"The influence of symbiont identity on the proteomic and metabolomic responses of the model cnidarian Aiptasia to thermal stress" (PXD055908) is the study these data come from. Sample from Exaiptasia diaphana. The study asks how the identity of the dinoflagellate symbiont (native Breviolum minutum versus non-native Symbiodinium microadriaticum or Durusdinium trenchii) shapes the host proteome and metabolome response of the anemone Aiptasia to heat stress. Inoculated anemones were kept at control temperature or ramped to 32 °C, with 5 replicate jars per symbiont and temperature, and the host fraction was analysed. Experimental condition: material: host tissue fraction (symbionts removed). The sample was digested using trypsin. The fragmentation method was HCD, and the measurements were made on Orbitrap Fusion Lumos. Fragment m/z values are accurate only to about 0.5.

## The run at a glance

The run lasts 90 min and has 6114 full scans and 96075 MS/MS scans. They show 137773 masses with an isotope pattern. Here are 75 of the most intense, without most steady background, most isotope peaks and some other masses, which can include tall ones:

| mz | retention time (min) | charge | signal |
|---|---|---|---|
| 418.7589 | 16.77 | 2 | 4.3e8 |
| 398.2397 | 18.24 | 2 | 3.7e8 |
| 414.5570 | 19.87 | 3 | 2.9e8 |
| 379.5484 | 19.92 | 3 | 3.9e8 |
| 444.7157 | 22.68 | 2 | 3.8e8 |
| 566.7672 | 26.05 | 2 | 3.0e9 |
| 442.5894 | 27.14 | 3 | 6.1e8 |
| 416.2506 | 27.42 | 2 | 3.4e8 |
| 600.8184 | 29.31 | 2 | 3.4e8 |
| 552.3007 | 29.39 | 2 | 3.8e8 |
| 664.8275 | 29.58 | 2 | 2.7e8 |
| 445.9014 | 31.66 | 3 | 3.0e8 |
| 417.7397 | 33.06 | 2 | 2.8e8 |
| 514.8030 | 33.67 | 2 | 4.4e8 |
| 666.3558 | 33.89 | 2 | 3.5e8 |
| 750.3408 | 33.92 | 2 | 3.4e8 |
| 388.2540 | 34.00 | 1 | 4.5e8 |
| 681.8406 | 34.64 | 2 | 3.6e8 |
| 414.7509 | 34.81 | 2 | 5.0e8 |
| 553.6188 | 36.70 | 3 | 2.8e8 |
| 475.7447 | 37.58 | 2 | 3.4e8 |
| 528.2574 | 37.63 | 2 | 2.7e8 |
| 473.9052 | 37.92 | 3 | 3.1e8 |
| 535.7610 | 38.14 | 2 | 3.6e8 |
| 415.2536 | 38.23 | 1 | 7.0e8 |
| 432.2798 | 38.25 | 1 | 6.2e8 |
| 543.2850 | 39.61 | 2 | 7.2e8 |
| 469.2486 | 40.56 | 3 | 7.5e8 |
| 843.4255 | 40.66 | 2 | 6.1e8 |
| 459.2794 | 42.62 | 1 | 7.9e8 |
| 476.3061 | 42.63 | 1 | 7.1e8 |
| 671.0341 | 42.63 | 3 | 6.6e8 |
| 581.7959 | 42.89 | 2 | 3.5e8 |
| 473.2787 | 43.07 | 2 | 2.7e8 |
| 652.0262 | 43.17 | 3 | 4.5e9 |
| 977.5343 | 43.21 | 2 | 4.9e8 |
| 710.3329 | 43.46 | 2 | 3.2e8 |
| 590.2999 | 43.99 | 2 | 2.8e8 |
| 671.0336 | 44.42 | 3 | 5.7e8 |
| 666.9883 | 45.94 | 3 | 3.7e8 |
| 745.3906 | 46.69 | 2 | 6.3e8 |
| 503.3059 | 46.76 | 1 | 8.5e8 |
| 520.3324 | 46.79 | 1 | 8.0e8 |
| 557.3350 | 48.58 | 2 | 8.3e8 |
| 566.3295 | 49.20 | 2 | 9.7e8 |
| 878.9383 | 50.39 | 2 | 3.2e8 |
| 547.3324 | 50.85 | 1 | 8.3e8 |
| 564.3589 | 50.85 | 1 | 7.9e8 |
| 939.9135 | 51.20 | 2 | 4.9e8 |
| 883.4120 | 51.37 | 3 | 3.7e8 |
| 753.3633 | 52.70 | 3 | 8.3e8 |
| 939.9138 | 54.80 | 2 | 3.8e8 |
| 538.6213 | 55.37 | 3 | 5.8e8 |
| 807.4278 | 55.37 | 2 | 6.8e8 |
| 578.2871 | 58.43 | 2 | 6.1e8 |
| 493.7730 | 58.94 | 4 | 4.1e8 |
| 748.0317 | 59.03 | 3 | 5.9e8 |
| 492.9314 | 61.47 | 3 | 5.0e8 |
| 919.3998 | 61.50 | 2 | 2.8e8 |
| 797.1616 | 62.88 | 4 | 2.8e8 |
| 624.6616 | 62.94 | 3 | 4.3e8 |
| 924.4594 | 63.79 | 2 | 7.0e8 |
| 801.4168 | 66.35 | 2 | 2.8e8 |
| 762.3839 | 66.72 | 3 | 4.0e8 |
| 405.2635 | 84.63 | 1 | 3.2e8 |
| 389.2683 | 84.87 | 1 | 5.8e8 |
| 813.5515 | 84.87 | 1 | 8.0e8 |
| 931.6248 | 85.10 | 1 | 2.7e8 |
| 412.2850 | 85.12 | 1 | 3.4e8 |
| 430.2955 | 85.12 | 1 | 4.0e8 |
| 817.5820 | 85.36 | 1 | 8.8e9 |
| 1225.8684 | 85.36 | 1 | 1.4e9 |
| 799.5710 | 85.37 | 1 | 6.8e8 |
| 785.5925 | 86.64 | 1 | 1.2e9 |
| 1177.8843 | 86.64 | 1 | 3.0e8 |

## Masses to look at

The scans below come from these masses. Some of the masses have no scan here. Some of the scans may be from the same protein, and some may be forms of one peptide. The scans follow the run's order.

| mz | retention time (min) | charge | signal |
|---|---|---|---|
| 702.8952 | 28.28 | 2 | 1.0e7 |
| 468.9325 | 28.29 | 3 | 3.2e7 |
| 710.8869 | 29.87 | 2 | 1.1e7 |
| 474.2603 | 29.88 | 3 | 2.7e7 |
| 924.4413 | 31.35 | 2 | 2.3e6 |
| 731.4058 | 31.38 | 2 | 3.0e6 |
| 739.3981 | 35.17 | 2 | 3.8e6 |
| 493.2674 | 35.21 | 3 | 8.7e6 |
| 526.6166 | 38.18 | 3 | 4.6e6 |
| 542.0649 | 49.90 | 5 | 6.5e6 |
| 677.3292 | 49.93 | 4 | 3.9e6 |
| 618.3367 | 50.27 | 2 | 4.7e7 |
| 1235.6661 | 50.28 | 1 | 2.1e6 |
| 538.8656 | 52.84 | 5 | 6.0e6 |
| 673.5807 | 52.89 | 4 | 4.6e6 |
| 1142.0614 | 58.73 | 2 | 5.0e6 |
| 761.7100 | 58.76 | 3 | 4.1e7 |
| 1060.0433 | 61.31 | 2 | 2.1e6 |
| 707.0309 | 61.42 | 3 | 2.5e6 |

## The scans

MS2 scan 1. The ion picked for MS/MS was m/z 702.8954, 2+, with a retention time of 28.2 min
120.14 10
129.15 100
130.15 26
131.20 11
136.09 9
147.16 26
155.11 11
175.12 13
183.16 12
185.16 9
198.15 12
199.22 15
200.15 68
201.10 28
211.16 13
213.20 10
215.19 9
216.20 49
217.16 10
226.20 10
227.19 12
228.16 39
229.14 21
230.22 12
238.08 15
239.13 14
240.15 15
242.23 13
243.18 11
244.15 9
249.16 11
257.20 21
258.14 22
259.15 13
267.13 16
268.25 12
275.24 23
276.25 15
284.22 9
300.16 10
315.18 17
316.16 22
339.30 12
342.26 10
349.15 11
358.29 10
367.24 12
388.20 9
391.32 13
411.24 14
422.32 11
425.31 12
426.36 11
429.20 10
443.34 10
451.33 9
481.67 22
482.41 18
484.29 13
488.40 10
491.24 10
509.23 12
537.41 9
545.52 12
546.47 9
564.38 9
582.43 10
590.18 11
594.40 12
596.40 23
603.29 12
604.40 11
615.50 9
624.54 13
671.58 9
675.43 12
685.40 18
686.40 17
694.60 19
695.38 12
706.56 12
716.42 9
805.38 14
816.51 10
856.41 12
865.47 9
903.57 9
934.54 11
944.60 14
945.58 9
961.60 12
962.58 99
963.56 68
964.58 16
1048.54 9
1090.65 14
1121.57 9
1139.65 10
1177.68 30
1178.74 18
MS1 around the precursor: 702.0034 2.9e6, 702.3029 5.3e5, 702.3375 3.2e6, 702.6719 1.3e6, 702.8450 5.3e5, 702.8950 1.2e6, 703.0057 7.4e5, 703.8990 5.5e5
Best hit: NISKPGLVSSFQK (near certain)
Source protein: ATP synthase subunit d, mitochondrial (A0A913XA91)
Matched peaks:
120.14 → imm F
129.15 → y1-H2O
147.16 → y1
200.15 → a2
211.16 → b2-NH3
228.16 → b2
257.20 → y2-H2O
258.14 → y2-NH3
275.24 → y2
315.18 → b3
422.32 → y3
425.31 → b4-H2O
443.34 → b4
509.23 → y4
596.40 → y5
695.38 → y6
865.47 → y8
944.60 → y9-H2O
962.58 → y9
963.56 → y9 13C
1090.65 → y10
1177.68 → y11
1178.74 → y11 13C

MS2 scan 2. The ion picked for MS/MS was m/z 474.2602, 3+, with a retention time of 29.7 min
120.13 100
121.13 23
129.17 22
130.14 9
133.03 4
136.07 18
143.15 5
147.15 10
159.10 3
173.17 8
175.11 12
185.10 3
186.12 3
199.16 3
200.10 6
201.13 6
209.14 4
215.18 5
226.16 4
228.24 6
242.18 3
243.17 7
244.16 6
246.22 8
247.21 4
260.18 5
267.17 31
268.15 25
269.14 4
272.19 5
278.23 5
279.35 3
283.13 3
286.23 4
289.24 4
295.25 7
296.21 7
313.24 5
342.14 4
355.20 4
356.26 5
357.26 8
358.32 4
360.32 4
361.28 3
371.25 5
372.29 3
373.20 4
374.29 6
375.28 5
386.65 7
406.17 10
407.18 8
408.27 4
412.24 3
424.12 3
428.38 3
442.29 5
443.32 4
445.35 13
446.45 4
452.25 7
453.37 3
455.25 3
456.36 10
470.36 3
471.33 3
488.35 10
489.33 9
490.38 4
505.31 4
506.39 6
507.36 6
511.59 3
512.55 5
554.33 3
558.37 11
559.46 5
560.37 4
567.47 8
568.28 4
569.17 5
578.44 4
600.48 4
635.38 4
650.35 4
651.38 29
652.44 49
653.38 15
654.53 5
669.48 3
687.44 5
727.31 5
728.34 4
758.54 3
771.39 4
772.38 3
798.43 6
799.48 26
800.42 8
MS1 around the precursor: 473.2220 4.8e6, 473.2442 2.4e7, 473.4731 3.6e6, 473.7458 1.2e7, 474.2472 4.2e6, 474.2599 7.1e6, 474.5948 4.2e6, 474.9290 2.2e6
Best hit: IKEYEAELAQVK (near certain)
Source protein: ATP synthase subunit d, mitochondrial (A0A913XA91)
Matched peaks:
129.17 → y1-H2O
136.07 → imm Y
147.15 → y1
242.18 → b2
246.22 → y2
374.29 → y3
445.35 → y4
446.45 → y4 13C
558.37 → y5
559.46 → y5 13C
687.44 → y6
758.54 → y7

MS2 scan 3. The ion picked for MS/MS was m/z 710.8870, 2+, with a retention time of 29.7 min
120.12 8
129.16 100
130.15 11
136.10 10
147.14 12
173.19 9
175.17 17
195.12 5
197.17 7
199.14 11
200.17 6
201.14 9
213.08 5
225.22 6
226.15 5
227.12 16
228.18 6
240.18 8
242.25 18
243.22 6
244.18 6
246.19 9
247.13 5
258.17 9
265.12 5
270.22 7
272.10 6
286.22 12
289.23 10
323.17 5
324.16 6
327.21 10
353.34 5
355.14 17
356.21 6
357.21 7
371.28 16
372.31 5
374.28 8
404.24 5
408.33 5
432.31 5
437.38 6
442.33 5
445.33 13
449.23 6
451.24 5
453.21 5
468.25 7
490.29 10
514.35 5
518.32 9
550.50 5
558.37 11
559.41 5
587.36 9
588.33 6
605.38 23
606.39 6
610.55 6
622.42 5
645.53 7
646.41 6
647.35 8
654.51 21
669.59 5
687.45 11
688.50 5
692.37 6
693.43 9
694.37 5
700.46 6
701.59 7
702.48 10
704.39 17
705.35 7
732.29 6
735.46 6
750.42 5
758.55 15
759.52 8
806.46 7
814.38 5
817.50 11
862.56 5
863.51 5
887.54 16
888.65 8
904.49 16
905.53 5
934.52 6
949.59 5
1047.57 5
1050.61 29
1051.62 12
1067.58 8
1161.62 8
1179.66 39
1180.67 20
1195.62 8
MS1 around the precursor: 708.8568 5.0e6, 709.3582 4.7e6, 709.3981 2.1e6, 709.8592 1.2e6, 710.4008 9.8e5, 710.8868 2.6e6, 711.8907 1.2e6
The same neutral mass as scan 2, in a different charge state and at about the same time. Shared peaks include that scan's b2, y1, y2, y3, y4, y5, y6 and y7.
Best hit: IKEYEAELAQVK (near certain)
Source protein: ATP synthase subunit d, mitochondrial (A0A913XA91)
Matched peaks:
129.16 → y1-H2O
136.10 → imm Y
147.14 → y1
225.22 → b2-NH3
242.25 → b2
246.19 → y2
353.34 → b3-H2O
371.28 → b3
372.31 → b3 13C
374.28 → y3
445.33 → y4
558.37 → y5
559.41 → y5 13C
654.51 → y11++
687.45 → y6
688.50 → y6 13C
758.55 → y7
759.52 → y7 13C
863.51 → b7
887.54 → y8
888.65 → y8 13C
1047.57 → b9
1050.61 → y9
1051.62 → y9 13C
1161.62 → y10-H2O
1179.66 → y10
1180.67 → y10 13C

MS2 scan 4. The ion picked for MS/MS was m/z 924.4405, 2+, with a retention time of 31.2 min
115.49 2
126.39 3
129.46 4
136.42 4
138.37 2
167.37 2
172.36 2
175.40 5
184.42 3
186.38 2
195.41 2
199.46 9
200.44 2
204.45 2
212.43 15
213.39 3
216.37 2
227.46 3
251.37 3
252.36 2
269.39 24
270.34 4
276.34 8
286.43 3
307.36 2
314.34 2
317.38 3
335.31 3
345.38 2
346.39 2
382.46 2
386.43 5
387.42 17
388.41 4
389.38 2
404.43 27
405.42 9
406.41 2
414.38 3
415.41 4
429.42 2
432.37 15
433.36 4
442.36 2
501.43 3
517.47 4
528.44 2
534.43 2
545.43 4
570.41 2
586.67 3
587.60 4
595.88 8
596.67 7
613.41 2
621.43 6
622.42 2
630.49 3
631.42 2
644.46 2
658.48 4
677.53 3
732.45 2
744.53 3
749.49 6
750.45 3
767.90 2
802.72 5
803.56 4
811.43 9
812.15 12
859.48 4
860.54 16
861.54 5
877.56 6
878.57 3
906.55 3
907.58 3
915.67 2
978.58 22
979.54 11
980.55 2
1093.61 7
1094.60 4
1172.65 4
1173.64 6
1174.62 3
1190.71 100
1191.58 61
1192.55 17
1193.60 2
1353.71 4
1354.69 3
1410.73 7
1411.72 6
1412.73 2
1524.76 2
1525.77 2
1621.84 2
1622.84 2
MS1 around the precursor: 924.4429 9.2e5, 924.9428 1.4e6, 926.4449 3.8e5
Best hit: ILPNGYPDTQQSEETR (near certain)
Source protein: calcium/calmodulin-dependent protein kinase (A0A913XE59)
Matched peaks:
175.40 → y1
199.46 → a2
276.34 → y2
307.36 → b3-NH3
387.42 → y3-H2O
534.43 → y4
595.88 → y10++
621.43 → y5
622.42 → y5 13C
630.49 → a6
658.48 → b6
677.53 → y11++
749.49 → y6
750.45 → y6 13C
811.43 → y14++
859.48 → y7-H2O
860.54 → y7-NH3
861.54 → y7-NH3 13C
877.56 → y7
878.57 → y7 13C
915.67 → p-H2O++
978.58 → y8
979.54 → y8 13C
1093.61 → y9
1094.60 → y9 13C
1172.65 → y10-H2O
1173.64 → y10-NH3
1174.62 → y10-NH3 13C
1190.71 → y10
1191.58 → y10 13C
1353.71 → y11
1354.69 → y11 13C
1410.73 → y12
1411.72 → y12 13C
1524.76 → y13
1525.77 → y13 13C
1621.84 → y14
1622.84 → y14 13C

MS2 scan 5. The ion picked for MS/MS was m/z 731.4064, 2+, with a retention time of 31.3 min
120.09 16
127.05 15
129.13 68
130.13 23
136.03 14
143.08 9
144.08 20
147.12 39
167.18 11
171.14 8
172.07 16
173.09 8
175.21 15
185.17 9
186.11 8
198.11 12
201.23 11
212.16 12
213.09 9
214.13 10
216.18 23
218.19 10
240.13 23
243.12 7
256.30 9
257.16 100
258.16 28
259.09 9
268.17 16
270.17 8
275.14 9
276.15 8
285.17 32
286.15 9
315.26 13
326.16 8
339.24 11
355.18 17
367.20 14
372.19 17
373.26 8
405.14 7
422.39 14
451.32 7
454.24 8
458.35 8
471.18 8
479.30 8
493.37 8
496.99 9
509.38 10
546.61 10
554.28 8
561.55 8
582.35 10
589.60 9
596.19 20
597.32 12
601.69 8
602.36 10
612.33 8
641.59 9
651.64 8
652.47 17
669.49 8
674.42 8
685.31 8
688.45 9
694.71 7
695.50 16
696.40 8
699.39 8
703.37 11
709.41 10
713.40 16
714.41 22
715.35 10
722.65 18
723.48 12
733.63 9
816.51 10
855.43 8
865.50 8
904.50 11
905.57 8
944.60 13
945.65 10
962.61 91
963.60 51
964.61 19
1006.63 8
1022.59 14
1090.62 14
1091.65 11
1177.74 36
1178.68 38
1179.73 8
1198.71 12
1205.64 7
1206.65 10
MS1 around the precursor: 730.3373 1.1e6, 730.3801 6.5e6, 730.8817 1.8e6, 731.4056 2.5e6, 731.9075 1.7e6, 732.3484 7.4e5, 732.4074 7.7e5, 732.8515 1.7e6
Against scan 1, this peptide measures about 57.02 Da heavier. Shared peaks include scan 1's y3, y4, y5, y6, y8, y9, y10 and y11. Shifted by that mass: scan 1's b2 to 285.17, b3 to 372.19.
Best hit: [Carbamidomethyl]-NISKPGLVSSFQK (likely)
Source protein: ATP synthase subunit d, mitochondrial (A0A913XA91), if the peptide is right
Matched peaks:
120.09 → imm F
129.13 → y1-H2O
144.08 → a1
147.12 → y1
172.07 → b1
257.16 → a2
268.17 → b2-NH3
275.14 → y2
285.17 → b2
355.18 → b3-NH3
372.19 → b3
422.39 → y3
509.38 → y4
596.19 → y5
597.32 → b5
695.50 → y6
696.40 → y6 13C
722.65 → p-H2O++
865.50 → y8
962.61 → y9
963.60 → y9 13C
1022.59 → b10-H2O
1090.62 → y10
1091.65 → y10 13C
1177.74 → y11

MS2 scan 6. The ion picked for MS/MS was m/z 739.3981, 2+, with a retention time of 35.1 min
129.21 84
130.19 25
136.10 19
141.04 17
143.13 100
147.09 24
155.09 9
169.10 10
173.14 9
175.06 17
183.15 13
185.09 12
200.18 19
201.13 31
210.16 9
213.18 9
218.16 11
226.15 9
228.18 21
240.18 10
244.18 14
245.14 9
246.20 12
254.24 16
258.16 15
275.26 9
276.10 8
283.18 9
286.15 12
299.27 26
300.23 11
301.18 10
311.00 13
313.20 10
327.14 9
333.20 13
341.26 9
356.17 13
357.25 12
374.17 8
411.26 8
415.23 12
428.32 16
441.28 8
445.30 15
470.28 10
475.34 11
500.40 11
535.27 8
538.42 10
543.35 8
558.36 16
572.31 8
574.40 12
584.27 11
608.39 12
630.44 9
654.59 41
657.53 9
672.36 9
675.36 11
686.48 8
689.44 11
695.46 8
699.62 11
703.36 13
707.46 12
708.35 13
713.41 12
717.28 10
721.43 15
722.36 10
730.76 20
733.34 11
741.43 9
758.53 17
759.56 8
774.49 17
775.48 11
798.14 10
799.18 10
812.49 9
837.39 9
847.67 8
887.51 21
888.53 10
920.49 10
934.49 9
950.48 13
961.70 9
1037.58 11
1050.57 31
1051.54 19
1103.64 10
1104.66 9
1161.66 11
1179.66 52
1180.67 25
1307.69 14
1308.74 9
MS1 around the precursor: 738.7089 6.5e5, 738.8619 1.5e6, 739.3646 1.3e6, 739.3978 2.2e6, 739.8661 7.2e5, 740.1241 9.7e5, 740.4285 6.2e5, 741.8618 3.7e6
Compared with scan 3, this peptide measures about 57.02 Da heavier. Recurring here: scan 3's y3, y4, y5, y7, y8, y9, y10 and y11++. Shifted by that mass: that scan's b2 to 299.27, b3 to 428.32, b7 to 920.49.
Best hit: [Carbamidomethyl]-IKEYEAELAQVK (very likely)
Source protein: ATP synthase subunit d, mitochondrial (A0A913XA91)
Matched peaks:
129.21 → y1-H2O
136.10 → imm Y
143.13 → a1
147.09 → y1
228.18 → y2-H2O
246.20 → y2
299.27 → b2
374.17 → y3
411.26 → b3-NH3
428.32 → b3
445.30 → y4
558.36 → y5
574.40 → b4-NH3
654.59 → y11++
703.36 → b5-NH3
741.43 → y7-NH3
758.53 → y7
759.56 → y7 13C
887.51 → y8
888.53 → y8 13C
920.49 → b7
1050.57 → y9
1051.54 → y9 13C
1161.66 → y10-H2O
1179.66 → y10
1180.67 → y10 13C
1307.69 → y11
1308.74 → y11 13C

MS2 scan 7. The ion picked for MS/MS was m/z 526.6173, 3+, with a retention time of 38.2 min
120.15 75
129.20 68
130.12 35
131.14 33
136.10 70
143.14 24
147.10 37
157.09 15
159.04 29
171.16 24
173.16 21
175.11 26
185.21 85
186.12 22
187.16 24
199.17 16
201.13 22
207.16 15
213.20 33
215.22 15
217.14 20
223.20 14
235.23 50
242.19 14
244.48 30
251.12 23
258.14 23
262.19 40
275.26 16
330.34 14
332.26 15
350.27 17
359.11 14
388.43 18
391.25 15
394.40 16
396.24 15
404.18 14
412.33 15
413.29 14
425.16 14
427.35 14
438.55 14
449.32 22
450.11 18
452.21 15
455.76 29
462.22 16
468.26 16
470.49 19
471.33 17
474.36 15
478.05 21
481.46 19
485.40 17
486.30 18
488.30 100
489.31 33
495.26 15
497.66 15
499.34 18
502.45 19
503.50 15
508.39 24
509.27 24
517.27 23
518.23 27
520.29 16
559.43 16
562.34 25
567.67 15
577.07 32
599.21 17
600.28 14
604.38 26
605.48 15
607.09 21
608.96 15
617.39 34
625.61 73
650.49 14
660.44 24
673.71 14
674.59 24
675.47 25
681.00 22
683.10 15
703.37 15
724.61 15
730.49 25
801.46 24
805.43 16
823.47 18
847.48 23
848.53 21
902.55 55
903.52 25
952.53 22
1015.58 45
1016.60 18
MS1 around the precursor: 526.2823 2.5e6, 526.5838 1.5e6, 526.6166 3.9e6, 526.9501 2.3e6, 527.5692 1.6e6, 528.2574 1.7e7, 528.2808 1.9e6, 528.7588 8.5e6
Best hit: LVDPHLTAIEPESR picked at isotope +1 (near certain)
Source protein: calcium/calmodulin-dependent protein kinase (A0A913XE59)
Matched peaks:
175.11 → y1
185.21 → a2
213.20 → b2
262.19 → y2
391.25 → y3
488.30 → y4
489.31 → y4 13C
508.39 → y9++
562.34 → b5
577.07 → y10++
617.39 → y5
625.61 → y11++
675.47 → b6
683.10 → y12++
730.49 → y6
801.46 → y7
847.48 → b8
902.55 → y8
903.52 → y8 13C
1015.58 → y9
1016.60 → y9 13C

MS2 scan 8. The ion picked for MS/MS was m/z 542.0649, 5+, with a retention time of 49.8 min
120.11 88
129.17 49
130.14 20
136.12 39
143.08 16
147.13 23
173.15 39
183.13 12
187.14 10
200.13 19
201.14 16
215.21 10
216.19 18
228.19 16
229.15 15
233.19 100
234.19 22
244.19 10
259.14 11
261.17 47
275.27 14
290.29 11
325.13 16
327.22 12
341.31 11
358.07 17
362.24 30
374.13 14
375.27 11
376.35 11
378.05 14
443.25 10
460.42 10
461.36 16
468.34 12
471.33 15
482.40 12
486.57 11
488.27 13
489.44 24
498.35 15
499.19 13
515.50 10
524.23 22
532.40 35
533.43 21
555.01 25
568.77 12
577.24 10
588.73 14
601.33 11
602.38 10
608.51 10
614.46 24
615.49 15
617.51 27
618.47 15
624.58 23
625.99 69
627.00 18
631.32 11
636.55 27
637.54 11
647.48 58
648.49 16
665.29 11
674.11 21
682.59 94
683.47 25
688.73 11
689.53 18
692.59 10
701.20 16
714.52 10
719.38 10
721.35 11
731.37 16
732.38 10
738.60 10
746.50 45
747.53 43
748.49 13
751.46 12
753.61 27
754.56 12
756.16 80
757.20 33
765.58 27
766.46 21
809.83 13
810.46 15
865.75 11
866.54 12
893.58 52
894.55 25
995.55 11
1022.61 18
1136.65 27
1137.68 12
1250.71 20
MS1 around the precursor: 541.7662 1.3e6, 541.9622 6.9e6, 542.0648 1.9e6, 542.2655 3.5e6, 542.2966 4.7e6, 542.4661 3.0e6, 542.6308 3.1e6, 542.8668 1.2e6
Best hit: AQKPFEDM[Oxidation]TIEEYLEDHPELKK (near certain)
Source protein: ATP synthase subunit d, mitochondrial (A0A913XA91)
Matched peaks:
120.11 → imm F
129.17 → y1-H2O
136.12 → imm Y
147.13 → y1
183.13 → b2-NH3
200.13 → b2
275.27 → y2
482.40 → b8++
614.46 → y5
701.20 → y11++ or b6
751.46 → y6
765.58 → y12++
866.54 → y7
995.55 → y8

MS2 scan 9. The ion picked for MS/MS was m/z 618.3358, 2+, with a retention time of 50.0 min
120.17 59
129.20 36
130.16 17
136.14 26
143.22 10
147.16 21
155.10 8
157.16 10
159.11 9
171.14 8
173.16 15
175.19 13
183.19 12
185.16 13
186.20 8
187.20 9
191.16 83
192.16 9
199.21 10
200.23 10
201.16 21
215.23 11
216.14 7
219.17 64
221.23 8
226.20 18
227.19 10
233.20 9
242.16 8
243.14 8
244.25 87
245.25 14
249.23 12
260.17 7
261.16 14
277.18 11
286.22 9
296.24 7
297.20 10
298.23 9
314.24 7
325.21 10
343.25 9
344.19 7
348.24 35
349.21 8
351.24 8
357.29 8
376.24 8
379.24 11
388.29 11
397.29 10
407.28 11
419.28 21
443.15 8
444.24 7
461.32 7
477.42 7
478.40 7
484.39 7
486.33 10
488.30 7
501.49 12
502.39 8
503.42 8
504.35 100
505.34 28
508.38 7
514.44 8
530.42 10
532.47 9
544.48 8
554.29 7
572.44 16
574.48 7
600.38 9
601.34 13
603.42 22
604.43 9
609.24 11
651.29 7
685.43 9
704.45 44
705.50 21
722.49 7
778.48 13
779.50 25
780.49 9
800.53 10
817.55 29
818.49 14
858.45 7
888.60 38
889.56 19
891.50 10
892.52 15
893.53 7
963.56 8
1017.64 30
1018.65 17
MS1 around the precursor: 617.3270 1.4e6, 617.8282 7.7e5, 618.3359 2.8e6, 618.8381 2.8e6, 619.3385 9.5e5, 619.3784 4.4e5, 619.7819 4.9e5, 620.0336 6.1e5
Best hit: AFEAITVPYPK (near certain)
Source protein: ATP synthase subunit d, mitochondrial (A0A913XA91)
Matched peaks:
120.17 → imm F
129.20 → y1-H2O
136.14 → imm Y
147.16 → y1
191.16 → a2
201.16 → b2-H2O
219.17 → b2
226.20 → y2-H2O
244.25 → y2
348.24 → b3
407.28 → y3
419.28 → b4
486.33 → y4-H2O
504.35 → y4
505.34 → y4 13C
603.42 → y5
604.43 → y5 13C
704.45 → y6
705.50 → y6 13C
800.53 → y7-NH3
817.55 → y7
818.49 → y7 13C
888.60 → y8
889.56 → y8 13C
1017.64 → y9
1018.65 → y9 13C

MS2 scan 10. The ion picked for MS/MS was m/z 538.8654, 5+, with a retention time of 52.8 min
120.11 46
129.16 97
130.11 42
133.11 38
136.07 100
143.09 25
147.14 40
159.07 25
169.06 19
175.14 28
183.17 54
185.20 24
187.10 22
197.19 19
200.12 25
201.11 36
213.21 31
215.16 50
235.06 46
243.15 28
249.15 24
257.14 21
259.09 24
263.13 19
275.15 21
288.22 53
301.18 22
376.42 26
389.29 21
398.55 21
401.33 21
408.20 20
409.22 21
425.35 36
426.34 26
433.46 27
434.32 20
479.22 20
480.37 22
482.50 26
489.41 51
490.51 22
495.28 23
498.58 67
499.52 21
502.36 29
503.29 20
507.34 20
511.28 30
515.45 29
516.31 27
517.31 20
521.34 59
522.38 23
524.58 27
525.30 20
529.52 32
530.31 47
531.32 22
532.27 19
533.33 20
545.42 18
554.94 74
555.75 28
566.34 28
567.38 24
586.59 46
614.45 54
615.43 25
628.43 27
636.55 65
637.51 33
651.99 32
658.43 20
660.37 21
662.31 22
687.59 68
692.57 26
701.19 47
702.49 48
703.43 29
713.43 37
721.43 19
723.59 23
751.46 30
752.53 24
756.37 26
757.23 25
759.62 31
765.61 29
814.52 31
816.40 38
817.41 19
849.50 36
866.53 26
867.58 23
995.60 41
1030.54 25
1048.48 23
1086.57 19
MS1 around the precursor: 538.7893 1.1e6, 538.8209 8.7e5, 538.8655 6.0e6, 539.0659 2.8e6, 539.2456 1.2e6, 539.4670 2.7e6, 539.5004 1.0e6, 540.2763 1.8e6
Against scan 8, the neutral mass is about 16.00 Da lighter. The peaks in common include that scan's b2, y1, y2, y5, y6, y7, y8 and y12++.
Best hit: AQKPFEDMTIEEYLEDHPELKK (near certain)
Source protein: ATP synthase subunit d, mitochondrial (A0A913XA91)
Matched peaks:
120.11 → imm F
129.16 → y1-H2O
136.07 → imm Y
147.14 → y1
200.12 → b2
213.21 → b4++
275.15 → y2
376.42 → y6++
425.35 → b4
554.94 → y9++
614.45 → y5
615.43 → y5 13C
636.55 → y10++
751.46 → y6
756.37 → y18+++ or y12-H2O++
765.61 → y12++
816.40 → b7
817.41 → b7 13C
866.53 → y7
995.60 → y8
1048.48 → b9

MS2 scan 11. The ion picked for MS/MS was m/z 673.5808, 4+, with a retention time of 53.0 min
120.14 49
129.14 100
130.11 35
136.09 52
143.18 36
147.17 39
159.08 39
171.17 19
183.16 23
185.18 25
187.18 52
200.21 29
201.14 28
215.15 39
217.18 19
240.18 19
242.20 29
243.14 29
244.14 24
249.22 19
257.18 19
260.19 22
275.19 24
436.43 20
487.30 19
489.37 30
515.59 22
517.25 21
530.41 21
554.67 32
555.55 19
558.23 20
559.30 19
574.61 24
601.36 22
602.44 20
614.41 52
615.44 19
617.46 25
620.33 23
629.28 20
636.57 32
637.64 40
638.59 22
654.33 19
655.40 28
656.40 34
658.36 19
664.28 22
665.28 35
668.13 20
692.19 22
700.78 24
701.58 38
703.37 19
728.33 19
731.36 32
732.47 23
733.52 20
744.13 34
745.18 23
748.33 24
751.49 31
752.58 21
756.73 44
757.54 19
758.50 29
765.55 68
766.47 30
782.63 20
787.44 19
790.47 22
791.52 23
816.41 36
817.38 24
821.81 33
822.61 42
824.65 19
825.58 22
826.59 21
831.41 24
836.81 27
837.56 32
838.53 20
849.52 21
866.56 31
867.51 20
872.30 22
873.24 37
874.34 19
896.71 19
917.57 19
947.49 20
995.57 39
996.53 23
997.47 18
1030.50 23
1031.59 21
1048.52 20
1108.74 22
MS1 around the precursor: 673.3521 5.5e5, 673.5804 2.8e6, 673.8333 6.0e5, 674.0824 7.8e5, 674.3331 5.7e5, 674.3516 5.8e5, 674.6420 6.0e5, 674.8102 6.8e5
Best hit: AQKPFEDMTIEEYLEDHPELKK picked at isotope +1 (near certain)
Source protein: ATP synthase subunit d, mitochondrial (A0A913XA91)
Matched peaks:
120.14 → imm F
129.14 → y1-H2O
136.09 → imm Y
147.17 → y1
183.16 → b2-NH3
200.21 → b2
275.19 → y2
517.25 → y4
614.41 → y5
615.44 → y5 13C
636.57 → y10++
751.49 → y6
765.55 → y12++
816.41 → b7
817.38 → b7 13C
821.81 → y13++
849.52 → y7-NH3
866.56 → y7
867.51 → y7 13C
947.49 → b8
995.57 → y8
996.53 → y8 13C
1048.52 → b9
1108.74 → y9

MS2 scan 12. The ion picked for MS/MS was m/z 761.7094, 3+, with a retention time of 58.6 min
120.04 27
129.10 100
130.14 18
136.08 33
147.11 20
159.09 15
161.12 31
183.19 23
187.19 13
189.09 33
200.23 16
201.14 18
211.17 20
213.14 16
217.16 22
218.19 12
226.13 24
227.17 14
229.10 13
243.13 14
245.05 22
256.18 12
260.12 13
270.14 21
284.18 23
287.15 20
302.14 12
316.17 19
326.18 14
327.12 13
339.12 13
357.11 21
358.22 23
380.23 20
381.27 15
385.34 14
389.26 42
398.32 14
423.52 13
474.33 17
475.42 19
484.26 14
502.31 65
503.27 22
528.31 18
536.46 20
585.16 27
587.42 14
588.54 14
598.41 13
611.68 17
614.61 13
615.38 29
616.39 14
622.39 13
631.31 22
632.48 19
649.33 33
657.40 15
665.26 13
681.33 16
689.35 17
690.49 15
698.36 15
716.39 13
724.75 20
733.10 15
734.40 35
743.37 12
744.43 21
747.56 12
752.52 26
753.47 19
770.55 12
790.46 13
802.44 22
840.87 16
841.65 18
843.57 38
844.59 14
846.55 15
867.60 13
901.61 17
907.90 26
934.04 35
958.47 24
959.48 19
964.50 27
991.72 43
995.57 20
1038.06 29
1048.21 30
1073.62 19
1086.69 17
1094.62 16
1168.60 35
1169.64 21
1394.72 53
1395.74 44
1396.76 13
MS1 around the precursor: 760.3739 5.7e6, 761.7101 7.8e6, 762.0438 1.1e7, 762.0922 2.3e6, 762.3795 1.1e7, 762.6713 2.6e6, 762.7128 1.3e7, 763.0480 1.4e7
Best hit: TSLDSVSAKPEPIDWEFYAK (near certain)
Source protein: ATP synthase subunit d, mitochondrial (A0A913XA91)
Matched peaks:
120.04 → imm F
129.10 → y1-H2O
136.08 → imm Y
147.11 → y1
159.09 → imm W
161.12 → a2
189.09 → b2
201.14 → y2-NH3
218.19 → y2
284.18 → b3-H2O
381.27 → y3
389.26 → a4
528.31 → y4
536.46 → y8++
649.33 → y10++
657.40 → y5
743.37 → b8-H2O
840.87 → y14++
843.57 → y6
844.59 → y6 13C
934.04 → y16++
958.47 → y7
991.72 → y17++
1048.21 → y18++
1168.60 → y9
1169.64 → y9 13C
1394.72 → y11
1395.74 → y11 13C

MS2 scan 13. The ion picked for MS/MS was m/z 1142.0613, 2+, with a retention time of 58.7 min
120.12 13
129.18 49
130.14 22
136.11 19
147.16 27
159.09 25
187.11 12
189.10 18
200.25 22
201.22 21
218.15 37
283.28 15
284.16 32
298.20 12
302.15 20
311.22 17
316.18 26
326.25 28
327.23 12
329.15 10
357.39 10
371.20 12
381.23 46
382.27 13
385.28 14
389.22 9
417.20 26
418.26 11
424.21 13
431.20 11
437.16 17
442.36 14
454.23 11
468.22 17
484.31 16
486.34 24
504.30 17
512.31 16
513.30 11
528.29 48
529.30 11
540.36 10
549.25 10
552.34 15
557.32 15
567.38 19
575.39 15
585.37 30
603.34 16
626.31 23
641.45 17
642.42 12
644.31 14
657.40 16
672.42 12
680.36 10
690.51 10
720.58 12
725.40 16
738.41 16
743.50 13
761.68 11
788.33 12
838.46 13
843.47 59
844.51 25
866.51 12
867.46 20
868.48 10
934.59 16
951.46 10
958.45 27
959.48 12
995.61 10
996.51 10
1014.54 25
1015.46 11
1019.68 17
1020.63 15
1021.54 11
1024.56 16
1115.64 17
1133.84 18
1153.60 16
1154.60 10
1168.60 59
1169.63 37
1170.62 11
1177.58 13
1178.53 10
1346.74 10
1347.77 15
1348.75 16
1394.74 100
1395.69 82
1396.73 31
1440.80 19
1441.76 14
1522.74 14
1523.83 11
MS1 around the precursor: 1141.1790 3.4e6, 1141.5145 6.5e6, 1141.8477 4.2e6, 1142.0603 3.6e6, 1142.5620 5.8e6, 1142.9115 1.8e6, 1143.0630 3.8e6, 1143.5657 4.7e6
Same neutral mass as scan 12, in a different charge state and at about the same time. The peaks in common include that scan's y2, y3, y4, y5, y6, y7, y9 and y11.
Best hit: TSLDSVSAKPEPIDWEFYAK (near certain)
Source protein: ATP synthase subunit d, mitochondrial (A0A913XA91)
Matched peaks:
120.12 → imm F
129.18 → y1-H2O
136.11 → imm Y
147.16 → y1
159.09 → imm W
189.10 → b2
218.15 → y2
284.16 → b3-H2O
302.15 → b3
381.23 → y3
382.27 → y3 13C
389.22 → a4
417.20 → b4
504.30 → b5
528.29 → y4
529.30 → y4 13C
575.39 → a6
585.37 → b6-H2O
603.34 → b6
657.40 → y5
672.42 → b7-H2O
843.47 → y6
844.51 → y6 13C
958.45 → y7
959.48 → y7 13C
1115.64 → b11
1168.60 → y9
1169.63 → y9 13C
1394.74 → y11
1395.69 → y11 13C
1440.80 → b14
1441.76 → b14 13C
1522.74 → y12
1523.83 → y12 13C

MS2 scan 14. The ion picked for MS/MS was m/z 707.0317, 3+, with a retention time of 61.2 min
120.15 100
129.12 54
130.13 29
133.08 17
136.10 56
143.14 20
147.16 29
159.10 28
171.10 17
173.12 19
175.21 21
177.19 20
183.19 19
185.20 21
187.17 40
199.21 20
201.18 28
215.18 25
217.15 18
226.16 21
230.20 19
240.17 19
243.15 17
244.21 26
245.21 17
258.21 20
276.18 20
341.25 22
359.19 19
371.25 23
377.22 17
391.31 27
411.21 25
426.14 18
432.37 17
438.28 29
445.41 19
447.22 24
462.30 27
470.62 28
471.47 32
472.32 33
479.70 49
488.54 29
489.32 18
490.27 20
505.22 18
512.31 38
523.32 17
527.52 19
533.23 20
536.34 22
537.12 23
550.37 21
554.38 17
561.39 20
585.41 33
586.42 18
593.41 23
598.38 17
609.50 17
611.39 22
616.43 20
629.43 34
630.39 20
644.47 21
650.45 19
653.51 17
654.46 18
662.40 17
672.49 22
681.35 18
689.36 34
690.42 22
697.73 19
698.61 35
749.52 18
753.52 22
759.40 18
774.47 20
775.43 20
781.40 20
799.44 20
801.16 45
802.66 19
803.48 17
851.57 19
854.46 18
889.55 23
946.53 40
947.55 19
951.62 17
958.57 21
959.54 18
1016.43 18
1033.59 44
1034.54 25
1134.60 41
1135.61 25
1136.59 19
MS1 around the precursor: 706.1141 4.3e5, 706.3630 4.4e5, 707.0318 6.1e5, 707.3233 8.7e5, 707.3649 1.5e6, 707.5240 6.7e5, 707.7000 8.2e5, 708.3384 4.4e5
Best hit: LTQELLTSVTSGDYVTYTK (near certain)
Source protein: calcium/calmodulin-dependent protein kinase (A0A913XE59)
Matched peaks:
129.12 → y1-H2O
136.10 → imm Y
147.16 → y1
187.17 → a2
215.18 → b2
230.20 → y2-H2O
411.21 → y3
472.32 → b4
512.31 → y4
585.41 → b5
593.41 → y5-H2O
611.39 → y5
698.61 → b6
774.47 → y6
799.44 → b7
946.53 → y8
947.55 → y8 13C
1033.59 → y9
1034.54 → y9 13C
1134.60 → y10
1135.61 → y10 13C

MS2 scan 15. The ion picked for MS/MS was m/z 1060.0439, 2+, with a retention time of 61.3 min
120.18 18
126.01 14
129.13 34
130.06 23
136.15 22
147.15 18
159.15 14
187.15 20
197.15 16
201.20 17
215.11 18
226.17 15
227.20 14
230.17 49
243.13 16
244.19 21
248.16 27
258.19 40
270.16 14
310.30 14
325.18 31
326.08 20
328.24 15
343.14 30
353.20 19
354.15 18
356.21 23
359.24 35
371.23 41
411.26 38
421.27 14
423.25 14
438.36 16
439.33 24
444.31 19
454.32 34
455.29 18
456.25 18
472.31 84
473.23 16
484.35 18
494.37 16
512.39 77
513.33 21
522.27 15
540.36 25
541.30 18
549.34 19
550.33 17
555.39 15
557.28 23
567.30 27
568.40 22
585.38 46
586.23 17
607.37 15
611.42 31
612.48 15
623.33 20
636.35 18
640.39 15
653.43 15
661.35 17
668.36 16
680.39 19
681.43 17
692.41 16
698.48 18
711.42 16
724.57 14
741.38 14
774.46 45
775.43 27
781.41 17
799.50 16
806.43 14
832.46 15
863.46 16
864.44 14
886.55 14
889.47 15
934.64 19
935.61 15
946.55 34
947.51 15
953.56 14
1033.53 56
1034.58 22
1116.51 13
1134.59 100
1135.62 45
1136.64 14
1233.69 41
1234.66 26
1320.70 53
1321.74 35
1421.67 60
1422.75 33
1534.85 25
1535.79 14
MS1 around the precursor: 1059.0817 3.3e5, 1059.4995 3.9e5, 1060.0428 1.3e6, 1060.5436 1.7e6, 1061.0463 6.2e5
The same neutral mass as scan 14, at another charge and at about the same time. Recurring here: scan 14's y1, y3, y4, y5, y6, y8, y9 and y10.
Best hit: LTQELLTSVTSGDYVTYTK (near certain)
Source protein: calcium/calmodulin-dependent protein kinase (A0A913XE59)
Matched peaks:
129.13 → y1-H2O
136.15 → imm Y
147.15 → y1
187.15 → a2
197.15 → b2-H2O
215.11 → b2
230.17 → y2-H2O
248.16 → y2
325.18 → b3-H2O
343.14 → b3
411.26 → y3
444.31 → a4
454.32 → b4-H2O
472.31 → b4
473.23 → b4 13C
512.39 → y4
513.33 → y4 13C
567.30 → b5-H2O
585.38 → b5
586.23 → b5 13C
611.42 → y5
612.48 → y5 13C
680.39 → b6-H2O
698.48 → b6
711.42 → y13++
774.46 → y6
775.43 → y6 13C
781.41 → b7-H2O
799.50 → b7
886.55 → b8
889.47 → y7
946.55 → y8
947.51 → y8 13C
1033.53 → y9
1034.58 → y9 13C
1134.59 → y10
1135.62 → y10 13C
1233.69 → y11
1234.66 → y11 13C
1320.70 → y12
1321.74 → y12 13C
1421.67 → y13
1422.75 → y13 13C
1534.85 → y14
1535.79 → y14 13C

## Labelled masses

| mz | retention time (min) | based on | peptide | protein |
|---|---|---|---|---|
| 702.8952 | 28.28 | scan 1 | NISKPGLVSSFQK | ATP synthase subunit d, mitochondrial (A0A913XA91) |
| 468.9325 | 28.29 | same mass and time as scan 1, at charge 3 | NISKPGLVSSFQK | ATP synthase subunit d, mitochondrial (A0A913XA91) |
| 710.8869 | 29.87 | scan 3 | IKEYEAELAQVK | ATP synthase subunit d, mitochondrial (A0A913XA91) |
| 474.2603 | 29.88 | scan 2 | IKEYEAELAQVK | ATP synthase subunit d, mitochondrial (A0A913XA91) |
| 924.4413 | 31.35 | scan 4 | ILPNGYPDTQQSEETR | calcium/calmodulin-dependent protein kinase (A0A913XE59) |
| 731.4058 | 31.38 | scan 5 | [Carbamidomethyl]-NISKPGLVSSFQK (uncertain) | ATP synthase subunit d, mitochondrial (A0A913XA91), if the peptide is right |
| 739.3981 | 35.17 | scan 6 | [Carbamidomethyl]-IKEYEAELAQVK | ATP synthase subunit d, mitochondrial (A0A913XA91) |
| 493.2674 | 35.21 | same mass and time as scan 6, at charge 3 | [Carbamidomethyl]-IKEYEAELAQVK | ATP synthase subunit d, mitochondrial (A0A913XA91) |
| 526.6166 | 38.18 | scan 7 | LVDPHLTAIEPESR picked at isotope +1 | calcium/calmodulin-dependent protein kinase (A0A913XE59) |
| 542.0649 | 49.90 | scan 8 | AQKPFEDM[Oxidation]TIEEYLEDHPELKK | ATP synthase subunit d, mitochondrial (A0A913XA91) |
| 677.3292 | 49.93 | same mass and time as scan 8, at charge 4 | AQKPFEDM[Oxidation]TIEEYLEDHPELKK | ATP synthase subunit d, mitochondrial (A0A913XA91) |
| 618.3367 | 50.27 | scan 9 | AFEAITVPYPK | ATP synthase subunit d, mitochondrial (A0A913XA91) |
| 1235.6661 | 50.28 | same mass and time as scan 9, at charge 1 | AFEAITVPYPK | ATP synthase subunit d, mitochondrial (A0A913XA91) |
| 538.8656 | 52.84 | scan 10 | AQKPFEDMTIEEYLEDHPELKK | ATP synthase subunit d, mitochondrial (A0A913XA91) |
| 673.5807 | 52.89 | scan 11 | AQKPFEDMTIEEYLEDHPELKK picked at isotope +1 | ATP synthase subunit d, mitochondrial (A0A913XA91) |
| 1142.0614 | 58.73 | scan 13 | TSLDSVSAKPEPIDWEFYAK | ATP synthase subunit d, mitochondrial (A0A913XA91) |
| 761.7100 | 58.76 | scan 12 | TSLDSVSAKPEPIDWEFYAK | ATP synthase subunit d, mitochondrial (A0A913XA91) |
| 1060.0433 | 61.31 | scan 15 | LTQELLTSVTSGDYVTYTK | calcium/calmodulin-dependent protein kinase (A0A913XE59) |
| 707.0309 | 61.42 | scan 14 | LTQELLTSVTSGDYVTYTK | calcium/calmodulin-dependent protein kinase (A0A913XE59) |

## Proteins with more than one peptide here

- Scans 1, 2, 3, 6, 8, 9, 10, 11, 12 and 13: 5 peptides of ATP synthase subunit d, mitochondrial (A0A913XA91). These scans cover residues 40-83 and 112-145 of its 157 residues. Scan 5 may belong here too.
- Scans 4, 7, 14 and 15: 3 peptides of calcium/calmodulin-dependent protein kinase (A0A913XE59). These scans cover residues 349-381 and 433-448 of its 469 residues.